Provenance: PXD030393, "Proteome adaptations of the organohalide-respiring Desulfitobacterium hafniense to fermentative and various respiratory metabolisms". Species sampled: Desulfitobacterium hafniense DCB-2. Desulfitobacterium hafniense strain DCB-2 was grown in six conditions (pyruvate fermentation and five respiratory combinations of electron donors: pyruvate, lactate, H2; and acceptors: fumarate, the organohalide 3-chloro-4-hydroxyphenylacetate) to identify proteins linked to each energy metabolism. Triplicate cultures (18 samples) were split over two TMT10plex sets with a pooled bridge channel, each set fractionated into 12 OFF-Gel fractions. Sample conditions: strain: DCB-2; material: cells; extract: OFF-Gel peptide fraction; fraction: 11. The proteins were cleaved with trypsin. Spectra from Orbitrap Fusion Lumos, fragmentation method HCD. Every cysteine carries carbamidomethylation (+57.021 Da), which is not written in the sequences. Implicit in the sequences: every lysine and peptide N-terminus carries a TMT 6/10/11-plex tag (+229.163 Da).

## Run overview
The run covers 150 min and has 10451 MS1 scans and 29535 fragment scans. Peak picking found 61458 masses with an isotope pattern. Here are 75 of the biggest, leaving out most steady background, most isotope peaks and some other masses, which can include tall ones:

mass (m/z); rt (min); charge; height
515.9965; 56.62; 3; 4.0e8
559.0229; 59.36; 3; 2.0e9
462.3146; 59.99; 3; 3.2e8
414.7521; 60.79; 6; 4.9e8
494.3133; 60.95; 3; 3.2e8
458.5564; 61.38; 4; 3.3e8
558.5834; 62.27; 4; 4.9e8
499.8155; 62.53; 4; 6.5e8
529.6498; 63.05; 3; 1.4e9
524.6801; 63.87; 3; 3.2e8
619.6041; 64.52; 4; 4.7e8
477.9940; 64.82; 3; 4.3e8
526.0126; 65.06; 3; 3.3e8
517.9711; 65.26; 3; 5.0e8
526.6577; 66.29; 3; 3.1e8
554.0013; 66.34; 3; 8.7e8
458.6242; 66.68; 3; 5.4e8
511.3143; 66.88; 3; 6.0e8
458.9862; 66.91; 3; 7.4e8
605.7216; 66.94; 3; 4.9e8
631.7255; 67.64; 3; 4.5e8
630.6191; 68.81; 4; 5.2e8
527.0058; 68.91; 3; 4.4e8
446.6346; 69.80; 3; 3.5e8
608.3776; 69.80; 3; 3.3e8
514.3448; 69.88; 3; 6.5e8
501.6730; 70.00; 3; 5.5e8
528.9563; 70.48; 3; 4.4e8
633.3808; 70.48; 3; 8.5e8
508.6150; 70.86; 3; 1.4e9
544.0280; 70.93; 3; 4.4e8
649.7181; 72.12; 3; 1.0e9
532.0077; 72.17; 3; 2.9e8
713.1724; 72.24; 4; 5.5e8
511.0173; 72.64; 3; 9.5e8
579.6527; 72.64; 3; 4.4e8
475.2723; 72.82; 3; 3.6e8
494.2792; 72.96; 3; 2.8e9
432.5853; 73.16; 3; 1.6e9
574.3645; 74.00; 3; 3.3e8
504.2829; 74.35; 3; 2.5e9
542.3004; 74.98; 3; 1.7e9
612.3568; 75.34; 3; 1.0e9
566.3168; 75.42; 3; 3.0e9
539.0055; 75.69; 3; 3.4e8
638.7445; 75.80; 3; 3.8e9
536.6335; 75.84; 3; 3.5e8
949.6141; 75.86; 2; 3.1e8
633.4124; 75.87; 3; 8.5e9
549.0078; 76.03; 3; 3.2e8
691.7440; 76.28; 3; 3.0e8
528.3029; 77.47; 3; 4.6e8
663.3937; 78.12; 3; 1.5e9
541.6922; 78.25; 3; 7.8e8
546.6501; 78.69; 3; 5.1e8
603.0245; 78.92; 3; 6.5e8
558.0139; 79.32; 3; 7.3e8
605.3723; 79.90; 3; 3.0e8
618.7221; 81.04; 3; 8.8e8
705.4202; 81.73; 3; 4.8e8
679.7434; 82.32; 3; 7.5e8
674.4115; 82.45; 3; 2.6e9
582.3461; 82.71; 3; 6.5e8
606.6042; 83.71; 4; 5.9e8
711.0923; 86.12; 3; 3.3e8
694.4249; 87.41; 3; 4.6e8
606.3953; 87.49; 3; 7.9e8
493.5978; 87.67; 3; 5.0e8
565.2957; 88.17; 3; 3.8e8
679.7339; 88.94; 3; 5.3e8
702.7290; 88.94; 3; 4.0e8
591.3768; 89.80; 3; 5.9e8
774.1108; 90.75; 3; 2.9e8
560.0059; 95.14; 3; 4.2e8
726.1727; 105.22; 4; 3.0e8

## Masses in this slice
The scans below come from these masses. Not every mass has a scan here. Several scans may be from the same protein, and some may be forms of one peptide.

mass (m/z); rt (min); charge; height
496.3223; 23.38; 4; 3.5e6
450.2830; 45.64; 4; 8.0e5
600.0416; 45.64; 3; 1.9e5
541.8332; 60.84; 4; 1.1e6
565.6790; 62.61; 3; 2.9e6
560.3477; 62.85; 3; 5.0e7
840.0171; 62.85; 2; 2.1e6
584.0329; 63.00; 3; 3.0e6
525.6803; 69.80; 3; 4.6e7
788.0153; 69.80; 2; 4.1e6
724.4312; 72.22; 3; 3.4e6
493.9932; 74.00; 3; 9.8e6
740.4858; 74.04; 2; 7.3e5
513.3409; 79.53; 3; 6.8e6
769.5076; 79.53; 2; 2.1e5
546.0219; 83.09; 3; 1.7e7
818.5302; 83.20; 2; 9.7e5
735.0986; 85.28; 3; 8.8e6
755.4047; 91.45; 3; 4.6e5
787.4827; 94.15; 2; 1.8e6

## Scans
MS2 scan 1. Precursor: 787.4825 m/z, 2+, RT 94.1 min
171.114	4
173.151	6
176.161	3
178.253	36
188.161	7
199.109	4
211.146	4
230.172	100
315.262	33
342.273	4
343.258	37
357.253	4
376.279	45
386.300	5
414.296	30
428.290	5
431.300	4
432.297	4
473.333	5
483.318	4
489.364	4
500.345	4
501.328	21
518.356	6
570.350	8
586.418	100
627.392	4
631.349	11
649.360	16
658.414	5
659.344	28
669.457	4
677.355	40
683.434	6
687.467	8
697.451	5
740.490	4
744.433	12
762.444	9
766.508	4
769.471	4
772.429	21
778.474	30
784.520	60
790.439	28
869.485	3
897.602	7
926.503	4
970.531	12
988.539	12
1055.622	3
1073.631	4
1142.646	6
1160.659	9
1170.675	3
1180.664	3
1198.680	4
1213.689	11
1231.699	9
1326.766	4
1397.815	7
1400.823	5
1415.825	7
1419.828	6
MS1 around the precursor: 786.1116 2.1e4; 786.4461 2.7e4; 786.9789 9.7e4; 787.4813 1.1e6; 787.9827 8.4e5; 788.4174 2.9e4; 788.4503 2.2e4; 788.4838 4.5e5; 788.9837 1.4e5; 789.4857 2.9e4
Matched peaks: no assignments
First choice: none found

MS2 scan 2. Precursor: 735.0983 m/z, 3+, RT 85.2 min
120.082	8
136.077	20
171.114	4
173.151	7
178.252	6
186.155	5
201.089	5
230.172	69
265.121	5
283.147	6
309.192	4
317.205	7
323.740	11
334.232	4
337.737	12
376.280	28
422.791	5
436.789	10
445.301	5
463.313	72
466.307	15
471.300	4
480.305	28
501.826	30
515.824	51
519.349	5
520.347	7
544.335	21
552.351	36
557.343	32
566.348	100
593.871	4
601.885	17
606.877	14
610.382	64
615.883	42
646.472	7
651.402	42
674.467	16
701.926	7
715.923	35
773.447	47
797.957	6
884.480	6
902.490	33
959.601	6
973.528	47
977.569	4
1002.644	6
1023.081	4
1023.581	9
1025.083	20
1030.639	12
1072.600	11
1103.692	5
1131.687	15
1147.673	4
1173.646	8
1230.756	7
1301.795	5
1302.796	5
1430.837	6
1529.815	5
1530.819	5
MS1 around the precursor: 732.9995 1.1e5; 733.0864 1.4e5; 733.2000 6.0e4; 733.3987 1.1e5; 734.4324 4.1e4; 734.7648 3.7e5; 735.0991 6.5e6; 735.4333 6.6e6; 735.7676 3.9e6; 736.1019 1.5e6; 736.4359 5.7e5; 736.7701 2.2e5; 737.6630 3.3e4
Matched peaks: y1 at 376.28; y2 at 463.31; y3 at 610.38; y4 at 773.45; y5 at 902.49; y6 at 973.53; y7 at 1072.60; y8 at 1173.65; y12 at 1529.82; b1 at 317.21; b2 at 674.47; b2^2 at 337.74; b4^2 at 436.79; b5 at 959.60; b5^2 at 480.31; b6 at 1030.64; b6^2 at 515.82; b7 at 1131.69; b7^2 at 566.35; b8 at 1230.76; b8^2 at 615.88; b9 at 1301.80; b9^2 at 651.40; b10 at 1430.84; b10^2 at 715.92; y2-18 at 445.30; y5-18 at 884.48; b5-18^2 at 471.30; b7-18^2 at 557.34; b8-18^2 at 606.88; a2 at 646.47; a6 at 1002.64; a7 at 1103.69; int. VA at 171.11; int. AE at 201.09; F immonium at 120.08; Y immonium at 136.08; tag ion at 230.17; b9 13C at 1302.80; y12 13C at 1530.82
First choice: SKPTSATVAEYFSK - high, 99%
Source protein: LPXTG-motif cell wall anchor domain protein (Dhaf_4303, B8FUN8)

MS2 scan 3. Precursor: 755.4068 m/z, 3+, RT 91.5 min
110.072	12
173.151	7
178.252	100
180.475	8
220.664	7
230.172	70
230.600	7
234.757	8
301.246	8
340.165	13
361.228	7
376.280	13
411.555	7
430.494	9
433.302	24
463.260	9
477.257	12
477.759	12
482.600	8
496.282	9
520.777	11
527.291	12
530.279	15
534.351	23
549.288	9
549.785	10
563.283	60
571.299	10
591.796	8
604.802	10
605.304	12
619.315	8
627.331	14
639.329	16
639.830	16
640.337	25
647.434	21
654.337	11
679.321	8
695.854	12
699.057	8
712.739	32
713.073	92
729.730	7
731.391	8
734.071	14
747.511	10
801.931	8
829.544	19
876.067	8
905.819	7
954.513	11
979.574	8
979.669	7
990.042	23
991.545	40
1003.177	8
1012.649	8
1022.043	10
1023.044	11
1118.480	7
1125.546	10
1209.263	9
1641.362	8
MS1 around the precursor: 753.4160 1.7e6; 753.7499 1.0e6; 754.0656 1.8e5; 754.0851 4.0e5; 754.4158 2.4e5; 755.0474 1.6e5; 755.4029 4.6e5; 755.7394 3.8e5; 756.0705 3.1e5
Matched peaks: no assignments
First choice: none found

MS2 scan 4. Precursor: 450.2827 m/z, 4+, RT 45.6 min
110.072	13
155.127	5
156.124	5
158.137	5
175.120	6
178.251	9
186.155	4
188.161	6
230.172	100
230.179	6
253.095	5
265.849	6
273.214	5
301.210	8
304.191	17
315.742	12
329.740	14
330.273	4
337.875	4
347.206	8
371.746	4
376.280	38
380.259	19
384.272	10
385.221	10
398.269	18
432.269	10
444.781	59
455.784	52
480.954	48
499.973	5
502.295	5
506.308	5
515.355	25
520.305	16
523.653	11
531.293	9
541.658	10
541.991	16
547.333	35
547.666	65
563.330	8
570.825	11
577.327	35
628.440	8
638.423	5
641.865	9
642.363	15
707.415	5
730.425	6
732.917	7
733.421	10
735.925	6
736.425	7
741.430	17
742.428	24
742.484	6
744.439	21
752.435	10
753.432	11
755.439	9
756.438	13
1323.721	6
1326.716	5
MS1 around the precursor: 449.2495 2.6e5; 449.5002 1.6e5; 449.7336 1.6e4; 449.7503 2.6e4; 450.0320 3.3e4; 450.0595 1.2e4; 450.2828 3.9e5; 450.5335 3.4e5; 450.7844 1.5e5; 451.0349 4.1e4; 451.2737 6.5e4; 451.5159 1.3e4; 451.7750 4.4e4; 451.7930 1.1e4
Matched peaks: y1 at 376.28; y4^2 at 380.26; y5^2 at 444.78; y6^2 at 502.30; y7^2 at 570.83; y8^3 at 499.97; b1 at 301.21; b2^2 at 329.74; b3^2 at 398.27; b3^3 at 265.85; b4^2 at 455.78; b4^3 at 304.19; b5^2 at 520.31; b5^3 at 347.21; b6^2 at 577.33; b6^3 at 385.22; y2-17 at 515.36; y3-17 at 628.44; y4-17 at 742.48; y4-17^2 at 371.75; a1 at 273.21; H immonium at 110.07; tag ion at 230.17
First choice: AKHDENIRK - high, 99%
Source protein: 4Fe-4S ferredoxin-type domain-containing protein (Dhaf_2910, B8FYL0)

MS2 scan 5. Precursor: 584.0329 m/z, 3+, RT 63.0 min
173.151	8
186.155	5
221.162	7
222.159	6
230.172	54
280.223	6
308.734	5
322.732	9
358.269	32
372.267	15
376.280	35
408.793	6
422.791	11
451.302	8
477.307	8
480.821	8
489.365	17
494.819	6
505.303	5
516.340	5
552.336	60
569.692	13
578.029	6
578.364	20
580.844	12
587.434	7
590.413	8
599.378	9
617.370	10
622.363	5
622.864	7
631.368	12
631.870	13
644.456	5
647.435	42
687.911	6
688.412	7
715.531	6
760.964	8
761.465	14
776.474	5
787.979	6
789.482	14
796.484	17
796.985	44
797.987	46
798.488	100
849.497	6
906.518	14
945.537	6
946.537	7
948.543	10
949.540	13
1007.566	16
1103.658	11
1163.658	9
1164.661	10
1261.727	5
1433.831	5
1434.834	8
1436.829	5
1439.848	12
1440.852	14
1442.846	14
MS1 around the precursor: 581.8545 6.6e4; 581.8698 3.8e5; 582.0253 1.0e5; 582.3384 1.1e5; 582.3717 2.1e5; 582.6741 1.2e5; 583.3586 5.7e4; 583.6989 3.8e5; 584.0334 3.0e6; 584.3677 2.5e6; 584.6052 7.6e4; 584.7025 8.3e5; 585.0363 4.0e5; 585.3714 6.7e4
Matched peaks: y1 at 376.28; y2 at 489.37; y3 at 590.41; y4 at 647.44; y6 at 849.50; y7 at 906.52; y8 at 1007.57; y10 at 1163.66; b1 at 587.43; b2 at 644.46; b2^2 at 322.73; b3^2 at 372.27; b4^2 at 422.79; b5^2 at 451.30; b6^2 at 494.82; b7 at 1103.66; b7^2 at 552.34; b8^2 at 580.84; b9 at 1261.73; b9^2 at 631.37; b10^2 at 687.91; y1-18 at 358.27; b9-18^2 at 622.36; a3 at 715.53; parent-18^3 at 578.03; tag ion at 230.17; b9-18^2 13C at 622.86; b9^2 13C at 631.87; b10^2 13C at 688.41; y10 13C at 1164.66
First choice: KGVTGSDGTLK - high, 99%
Source protein: LPXTG-motif cell wall anchor domain protein (Dhaf_4303, B8FUN8)

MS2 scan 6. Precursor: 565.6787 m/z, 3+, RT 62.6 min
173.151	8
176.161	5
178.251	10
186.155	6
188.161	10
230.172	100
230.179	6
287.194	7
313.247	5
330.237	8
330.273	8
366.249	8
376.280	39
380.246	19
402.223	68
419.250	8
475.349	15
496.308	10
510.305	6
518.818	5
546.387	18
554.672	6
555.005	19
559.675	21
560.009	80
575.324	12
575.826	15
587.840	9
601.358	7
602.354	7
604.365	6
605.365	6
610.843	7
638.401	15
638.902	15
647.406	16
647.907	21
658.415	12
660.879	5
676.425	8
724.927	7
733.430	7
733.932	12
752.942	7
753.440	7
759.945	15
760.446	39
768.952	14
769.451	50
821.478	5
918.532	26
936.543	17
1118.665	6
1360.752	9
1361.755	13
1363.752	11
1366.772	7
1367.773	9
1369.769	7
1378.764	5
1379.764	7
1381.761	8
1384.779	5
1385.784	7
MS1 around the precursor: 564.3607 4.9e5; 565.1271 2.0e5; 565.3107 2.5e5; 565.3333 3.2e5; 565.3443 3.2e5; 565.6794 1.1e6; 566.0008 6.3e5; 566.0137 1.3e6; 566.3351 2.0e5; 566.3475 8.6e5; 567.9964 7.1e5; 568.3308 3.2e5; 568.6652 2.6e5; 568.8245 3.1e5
Matched peaks: no assignments
First choice: not identified

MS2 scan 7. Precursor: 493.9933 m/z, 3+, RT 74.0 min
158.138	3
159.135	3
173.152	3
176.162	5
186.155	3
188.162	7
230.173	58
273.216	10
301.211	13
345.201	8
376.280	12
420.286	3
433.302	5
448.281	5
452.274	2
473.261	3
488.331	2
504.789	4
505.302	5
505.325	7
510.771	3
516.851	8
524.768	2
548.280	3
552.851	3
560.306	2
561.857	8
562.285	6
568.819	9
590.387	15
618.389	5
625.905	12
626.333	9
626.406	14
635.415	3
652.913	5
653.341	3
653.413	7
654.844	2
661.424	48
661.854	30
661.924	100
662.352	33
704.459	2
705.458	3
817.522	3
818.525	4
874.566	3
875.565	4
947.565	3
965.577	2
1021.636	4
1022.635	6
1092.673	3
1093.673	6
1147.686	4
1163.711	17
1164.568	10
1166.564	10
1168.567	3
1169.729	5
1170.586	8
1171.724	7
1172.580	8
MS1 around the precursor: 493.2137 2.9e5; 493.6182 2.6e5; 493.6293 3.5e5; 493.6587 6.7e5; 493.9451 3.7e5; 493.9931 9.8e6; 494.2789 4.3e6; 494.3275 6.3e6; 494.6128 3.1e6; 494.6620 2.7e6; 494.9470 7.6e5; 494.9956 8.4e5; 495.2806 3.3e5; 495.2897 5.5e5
Matched peaks: y1 at 376.28; y2 at 505.33; y5^2 at 516.85; y6^2 at 590.39; b1 at 301.21; b2 at 448.28; b3 at 505.30; b4 at 618.39; b5^2 at 488.33; b6^2 at 552.85; a1 at 273.22; a2 at 420.29; tag ion at 230.17
First choice: AFGLKEK - fairly high, 90%
Source protein: Iron-sulfur cluster carrier protein (Dhaf_1985, B8FRB0)

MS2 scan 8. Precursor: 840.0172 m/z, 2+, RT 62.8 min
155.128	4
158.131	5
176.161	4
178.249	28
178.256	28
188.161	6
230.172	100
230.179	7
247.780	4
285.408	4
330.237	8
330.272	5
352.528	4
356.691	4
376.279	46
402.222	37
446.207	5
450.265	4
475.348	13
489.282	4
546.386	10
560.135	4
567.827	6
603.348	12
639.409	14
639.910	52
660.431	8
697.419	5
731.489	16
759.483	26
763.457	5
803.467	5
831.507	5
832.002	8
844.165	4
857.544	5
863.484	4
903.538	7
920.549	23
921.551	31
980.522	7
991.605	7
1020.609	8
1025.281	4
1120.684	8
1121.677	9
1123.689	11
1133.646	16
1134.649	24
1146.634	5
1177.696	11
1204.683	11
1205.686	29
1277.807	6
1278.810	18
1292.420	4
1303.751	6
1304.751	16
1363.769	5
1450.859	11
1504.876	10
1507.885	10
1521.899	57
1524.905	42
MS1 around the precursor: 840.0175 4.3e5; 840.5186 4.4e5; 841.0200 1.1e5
Matched peaks: y1 at 376.28; y2 at 475.35; y3 at 546.39; y4 at 660.43; y6 at 920.55; y7 at 1277.81; y7^2 at 639.41; b2 at 402.22; b3 at 759.48; b6 at 1133.65; b7 at 1204.68; b8 at 1303.75; a3 at 731.49; parent-17^2 at 831.51; int. PYNA at 446.21; tag ion at 230.17; parent-17^2 13C at 832.00
First choice: GDKPYNAVK - high, 98%
Source protein: ATP-dependent endonuclease of the OLD family-like protein (Dhaf_4449, B8FVQ2)

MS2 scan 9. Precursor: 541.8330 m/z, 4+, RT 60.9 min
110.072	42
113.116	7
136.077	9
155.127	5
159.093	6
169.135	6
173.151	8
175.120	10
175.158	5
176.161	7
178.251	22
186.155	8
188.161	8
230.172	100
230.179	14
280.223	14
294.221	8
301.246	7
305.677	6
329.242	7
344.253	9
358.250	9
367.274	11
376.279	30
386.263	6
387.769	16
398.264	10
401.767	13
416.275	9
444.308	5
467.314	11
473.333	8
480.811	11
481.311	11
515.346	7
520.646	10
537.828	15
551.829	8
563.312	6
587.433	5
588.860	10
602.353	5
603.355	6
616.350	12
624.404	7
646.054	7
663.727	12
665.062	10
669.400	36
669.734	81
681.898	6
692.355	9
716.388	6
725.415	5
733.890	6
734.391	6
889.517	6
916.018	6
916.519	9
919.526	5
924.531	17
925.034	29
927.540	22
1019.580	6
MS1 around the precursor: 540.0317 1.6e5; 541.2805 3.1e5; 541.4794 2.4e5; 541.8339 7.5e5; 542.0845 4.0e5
Matched peaks: y1 at 376.28; y2^2 at 367.27; y4^2 at 467.31; y6^2 at 588.86; y7^2 at 681.90; y8^2 at 725.42; b1 at 587.43; b1^2 at 294.22; b2^2 at 358.25; b3^2 at 401.77; b5^2 at 551.83; b6^2 at 616.35; b8^2 at 716.39; W immonium at 159.09; tag ion at 230.17
First choice: KQSWNEAEKK - high, 99%
Source protein: ATP-dependent endonuclease of the OLD family-like protein (Dhaf_4449, B8FVQ2)

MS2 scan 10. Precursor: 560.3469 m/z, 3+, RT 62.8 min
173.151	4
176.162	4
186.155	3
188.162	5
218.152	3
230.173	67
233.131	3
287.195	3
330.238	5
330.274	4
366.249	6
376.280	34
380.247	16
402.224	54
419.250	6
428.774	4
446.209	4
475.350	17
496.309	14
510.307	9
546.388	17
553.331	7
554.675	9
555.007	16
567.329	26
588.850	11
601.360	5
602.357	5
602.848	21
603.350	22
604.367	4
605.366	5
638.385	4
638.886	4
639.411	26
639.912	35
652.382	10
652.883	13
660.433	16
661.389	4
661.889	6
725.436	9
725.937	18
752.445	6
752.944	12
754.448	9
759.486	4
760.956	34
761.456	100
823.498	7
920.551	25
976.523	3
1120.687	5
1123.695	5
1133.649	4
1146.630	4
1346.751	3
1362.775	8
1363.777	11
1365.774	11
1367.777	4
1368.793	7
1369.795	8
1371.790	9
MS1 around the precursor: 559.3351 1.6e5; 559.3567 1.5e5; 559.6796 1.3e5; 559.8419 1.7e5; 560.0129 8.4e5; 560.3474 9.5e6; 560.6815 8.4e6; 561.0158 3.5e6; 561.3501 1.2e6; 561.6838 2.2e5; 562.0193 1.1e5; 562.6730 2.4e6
Same neutral mass as scan 8, at another charge and at about the same time. Recurring here: scan 8's b3, b6, y1, y2, y3, y4, y6 and y7^2.
Matched peaks: y1 at 376.28; y2 at 475.35; y3 at 546.39; y4 at 660.43; y5 at 823.50; y6 at 920.55; y7^2 at 639.41; b1 at 287.20; b2 at 402.22; b3 at 759.49; b3^2 at 380.25; b4^2 at 428.77; b5^2 at 510.31; b6 at 1133.65; b6^2 at 567.33; b7^2 at 602.85; b8^2 at 652.38; parent-17^3 at 554.68; int. PYNA at 446.21; tag ion at 230.17; parent-17^3 13C at 555.01; b7^2 13C at 603.35; y7^2 13C at 639.91; b8^2 13C at 652.88
First choice: GDKPYNAVK - high, 99%
Source protein: ATP-dependent endonuclease of the OLD family-like protein (Dhaf_4449, B8FVQ2)

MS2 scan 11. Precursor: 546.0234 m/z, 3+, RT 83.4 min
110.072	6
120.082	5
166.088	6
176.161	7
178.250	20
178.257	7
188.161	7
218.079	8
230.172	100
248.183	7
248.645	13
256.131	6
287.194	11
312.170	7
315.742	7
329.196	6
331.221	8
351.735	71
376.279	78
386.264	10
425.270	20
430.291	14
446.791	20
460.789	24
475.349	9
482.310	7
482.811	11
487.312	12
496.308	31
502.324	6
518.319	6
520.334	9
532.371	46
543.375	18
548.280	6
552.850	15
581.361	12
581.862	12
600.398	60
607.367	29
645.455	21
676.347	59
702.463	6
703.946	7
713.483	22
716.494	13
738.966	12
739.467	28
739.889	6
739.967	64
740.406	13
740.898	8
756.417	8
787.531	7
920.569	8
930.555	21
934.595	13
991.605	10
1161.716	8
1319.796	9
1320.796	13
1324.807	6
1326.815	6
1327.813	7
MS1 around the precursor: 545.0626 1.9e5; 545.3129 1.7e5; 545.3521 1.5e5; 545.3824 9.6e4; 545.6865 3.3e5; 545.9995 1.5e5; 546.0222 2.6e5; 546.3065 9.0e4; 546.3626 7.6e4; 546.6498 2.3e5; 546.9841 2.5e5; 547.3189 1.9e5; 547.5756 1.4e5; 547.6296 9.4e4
Matched peaks: y1 at 376.28; y2 at 475.35; y3 at 532.37; y4 at 645.46; y5 at 716.49; y6 at 787.53; y7 at 934.60; b2 at 702.46; b2^2 at 351.74; b3^2 at 425.27; b4 at 920.57; b4^2 at 460.79; b5 at 991.61; b5^2 at 496.31; b6^2 at 552.85; b7 at 1161.72; b7^2 at 581.36; F immonium at 120.08; tag ion at 230.17; b7^2 13C at 581.86
First choice: KDFAALGVK - high, 99%
Source protein: Extracellular solute-binding protein family 3 (Dhaf_3796, B8FRQ2)

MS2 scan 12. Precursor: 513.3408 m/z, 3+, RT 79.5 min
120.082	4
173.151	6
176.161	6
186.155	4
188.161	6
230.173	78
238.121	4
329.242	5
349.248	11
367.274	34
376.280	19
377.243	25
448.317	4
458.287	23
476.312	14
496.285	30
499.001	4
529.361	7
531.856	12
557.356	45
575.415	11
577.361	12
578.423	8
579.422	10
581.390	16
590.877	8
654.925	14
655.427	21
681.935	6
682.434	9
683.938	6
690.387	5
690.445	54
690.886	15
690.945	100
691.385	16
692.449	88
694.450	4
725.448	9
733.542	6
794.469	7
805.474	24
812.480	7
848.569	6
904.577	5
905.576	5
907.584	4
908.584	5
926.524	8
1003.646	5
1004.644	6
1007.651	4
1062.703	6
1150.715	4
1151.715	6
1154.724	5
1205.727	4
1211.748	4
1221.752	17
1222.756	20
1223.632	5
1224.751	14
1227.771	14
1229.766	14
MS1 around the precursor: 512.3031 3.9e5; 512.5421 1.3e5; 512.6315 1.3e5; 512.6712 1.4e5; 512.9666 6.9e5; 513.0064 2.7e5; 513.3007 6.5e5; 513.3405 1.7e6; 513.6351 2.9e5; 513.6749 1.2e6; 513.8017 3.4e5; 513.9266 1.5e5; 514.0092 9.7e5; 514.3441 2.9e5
Matched peaks: y1 at 376.28; y2 at 733.54; y2^2 at 367.27; y3 at 848.57; y5 at 1062.70; y5^2 at 531.86; y6^2 at 581.39; b1 at 377.24; b2 at 476.31; b3 at 577.36; b4 at 690.45; b5 at 805.47; a1 at 349.25; a2 at 448.32; F immonium at 120.08; tag ion at 230.17
First choice: FVTIDKK - high, 98%
Source protein: DEAD/DEAH box helicase domain protein (Dhaf_0631, B8FV51)

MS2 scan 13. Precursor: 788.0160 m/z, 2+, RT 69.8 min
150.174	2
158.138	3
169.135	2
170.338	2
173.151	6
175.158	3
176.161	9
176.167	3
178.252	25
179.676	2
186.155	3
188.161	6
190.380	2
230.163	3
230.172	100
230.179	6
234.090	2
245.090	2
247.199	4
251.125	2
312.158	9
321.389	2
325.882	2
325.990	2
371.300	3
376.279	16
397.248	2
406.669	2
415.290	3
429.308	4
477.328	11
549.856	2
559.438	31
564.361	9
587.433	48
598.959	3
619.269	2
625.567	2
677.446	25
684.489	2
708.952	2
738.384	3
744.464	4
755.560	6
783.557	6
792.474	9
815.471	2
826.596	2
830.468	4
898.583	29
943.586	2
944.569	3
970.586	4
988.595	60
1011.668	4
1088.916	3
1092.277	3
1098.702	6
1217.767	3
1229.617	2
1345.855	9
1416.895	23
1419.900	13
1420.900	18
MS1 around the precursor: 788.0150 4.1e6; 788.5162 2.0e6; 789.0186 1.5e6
Matched peaks: y1 at 376.28; y2 at 477.33; y3 at 564.36; y4 at 677.45; y5 at 792.47; y7 at 988.60; b1 at 587.43; b2 at 684.49; b3 at 783.56; b4 at 898.58; b5 at 1011.67; b6 at 1098.70; b6^2 at 549.86; y7-18 at 970.59; a1 at 559.44; a3 at 755.56; int. PVD at 312.16; tag ion at 230.17
First choice: KPVDLSTK - high, 99%
Source protein: DEAD/DEAH box helicase domain protein (Dhaf_0631, B8FV51)

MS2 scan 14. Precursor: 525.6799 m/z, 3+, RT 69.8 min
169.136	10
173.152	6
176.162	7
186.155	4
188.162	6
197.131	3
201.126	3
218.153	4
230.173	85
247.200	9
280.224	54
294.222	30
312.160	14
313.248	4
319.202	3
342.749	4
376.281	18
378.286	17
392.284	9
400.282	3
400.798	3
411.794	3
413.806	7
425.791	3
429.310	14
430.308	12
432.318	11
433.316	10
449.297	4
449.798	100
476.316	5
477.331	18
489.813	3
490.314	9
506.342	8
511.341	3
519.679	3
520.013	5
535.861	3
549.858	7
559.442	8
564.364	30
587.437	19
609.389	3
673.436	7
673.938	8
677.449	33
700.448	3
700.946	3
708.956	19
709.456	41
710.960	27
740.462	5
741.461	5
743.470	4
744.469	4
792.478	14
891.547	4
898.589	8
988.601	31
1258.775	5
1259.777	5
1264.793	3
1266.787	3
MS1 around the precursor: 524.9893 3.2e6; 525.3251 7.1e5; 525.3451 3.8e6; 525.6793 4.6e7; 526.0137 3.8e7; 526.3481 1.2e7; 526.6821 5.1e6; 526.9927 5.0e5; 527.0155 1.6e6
The same neutral mass as scan 13, at another charge and at about the same time. Shared peaks include that scan's b4, b6^2, y1, y2, y3, y4, y5 and y7.
Matched peaks: y1 at 376.28; y2 at 477.33; y3 at 564.36; y4 at 677.45; y5 at 792.48; y6 at 891.55; y7 at 988.60; b1 at 587.44; b1^2 at 294.22; b2^2 at 342.75; b3^2 at 392.28; b4 at 898.59; b4^2 at 449.80; b5^2 at 506.34; b6^2 at 549.86; a1 at 559.44; parent-18^3 at 519.68; int. PV-28 at 169.14; int. PV at 197.13; int. LS at 201.13; int. PVD at 312.16; tag ion at 230.17; parent-18^3 13C at 520.01
First choice: KPVDLSTK - high, 99%
Source protein: DEAD/DEAH box helicase domain protein (Dhaf_0631, B8FV51)

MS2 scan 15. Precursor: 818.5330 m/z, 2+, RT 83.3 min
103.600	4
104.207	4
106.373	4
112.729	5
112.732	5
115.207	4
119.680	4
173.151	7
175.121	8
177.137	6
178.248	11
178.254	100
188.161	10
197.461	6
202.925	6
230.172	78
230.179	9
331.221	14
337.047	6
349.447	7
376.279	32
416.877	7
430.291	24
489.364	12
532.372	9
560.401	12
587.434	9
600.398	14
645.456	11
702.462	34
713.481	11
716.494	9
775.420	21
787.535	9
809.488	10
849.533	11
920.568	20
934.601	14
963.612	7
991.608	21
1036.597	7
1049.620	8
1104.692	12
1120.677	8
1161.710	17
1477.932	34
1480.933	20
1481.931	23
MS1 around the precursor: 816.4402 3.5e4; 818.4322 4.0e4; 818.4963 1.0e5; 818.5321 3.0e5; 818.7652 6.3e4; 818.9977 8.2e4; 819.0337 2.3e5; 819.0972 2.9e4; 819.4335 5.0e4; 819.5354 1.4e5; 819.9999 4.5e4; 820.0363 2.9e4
Same neutral mass as scan 11, at another charge and at about the same time. Shared peaks include scan 11's b5, b7, y1, y3, y4, y5, y6 and y7.
Matched peaks: y1 at 376.28; y3 at 532.37; y4 at 645.46; y5 at 716.49; y6 at 787.54; y7 at 934.60; y8 at 1049.62; b1 at 587.43; b2 at 702.46; b3 at 849.53; b4 at 920.57; b5 at 991.61; b6 at 1104.69; b7 at 1161.71; a5 at 963.61; tag ion at 230.17
First choice: KDFAALGVK - high, 99%
Source protein: Extracellular solute-binding protein family 3 (Dhaf_3796, B8FRQ2)

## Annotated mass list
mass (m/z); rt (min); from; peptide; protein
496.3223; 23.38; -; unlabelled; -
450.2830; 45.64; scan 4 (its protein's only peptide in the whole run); AKHDENIRK; 4Fe-4S ferredoxin-type domain-containing protein (B8FYL0) (rests on one peptide)
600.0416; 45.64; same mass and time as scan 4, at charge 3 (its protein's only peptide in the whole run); AKHDENIRK; 4Fe-4S ferredoxin-type domain-containing protein (B8FYL0) (rests on one peptide)
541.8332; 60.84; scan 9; KQSWNEAEKK; ATP-dependent endonuclease of the OLD family-like protein (B8FVQ2)
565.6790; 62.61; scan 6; unlabelled; -
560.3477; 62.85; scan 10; GDKPYNAVK; ATP-dependent endonuclease of the OLD family-like protein (B8FVQ2)
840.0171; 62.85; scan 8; GDKPYNAVK; ATP-dependent endonuclease of the OLD family-like protein (B8FVQ2)
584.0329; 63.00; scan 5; KGVTGSDGTLK; LPXTG-motif cell wall anchor domain protein (B8FUN8)
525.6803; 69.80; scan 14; KPVDLSTK; DEAD/DEAH box helicase domain protein (B8FV51)
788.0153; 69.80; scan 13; KPVDLSTK; DEAD/DEAH box helicase domain protein (B8FV51)
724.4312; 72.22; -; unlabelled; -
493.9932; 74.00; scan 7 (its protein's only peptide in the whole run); AFGLKEK; Iron-sulfur cluster carrier protein (B8FRB0) (rests on one peptide)
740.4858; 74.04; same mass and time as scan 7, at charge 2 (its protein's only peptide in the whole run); AFGLKEK; Iron-sulfur cluster carrier protein (B8FRB0) (rests on one peptide)
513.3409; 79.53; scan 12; FVTIDKK; DEAD/DEAH box helicase domain protein (B8FV51)
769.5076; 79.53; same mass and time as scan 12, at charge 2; FVTIDKK; DEAD/DEAH box helicase domain protein (B8FV51)
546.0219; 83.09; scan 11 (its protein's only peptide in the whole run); KDFAALGVK; Extracellular solute-binding protein family 3 (B8FRQ2) (rests on one peptide)
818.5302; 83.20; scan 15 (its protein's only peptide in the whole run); KDFAALGVK; Extracellular solute-binding protein family 3 (B8FRQ2) (rests on one peptide)
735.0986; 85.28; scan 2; SKPTSATVAEYFSK; LPXTG-motif cell wall anchor domain protein (B8FUN8)
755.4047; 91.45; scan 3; unlabelled; -
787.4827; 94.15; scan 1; unlabelled; -

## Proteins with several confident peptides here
- Scans 2 and 5: 2 peptides of LPXTG-motif cell wall anchor domain protein (Dhaf_4303, B8FUN8). These scans cover residues 967-980 and 1198-1208 of its 2122 residues.
- Scans 8, 9 and 10: 2 peptides of ATP-dependent endonuclease of the OLD family-like protein (Dhaf_4449, B8FVQ2). These scans cover residues 115-124 and 498-506 of its 564 residues.
- Scans 12, 13 and 14: 2 peptides of DEAD/DEAH box helicase domain protein (Dhaf_0631, B8FV51). These scans cover residues 697-704 and 1332-1338 of its 1740 residues.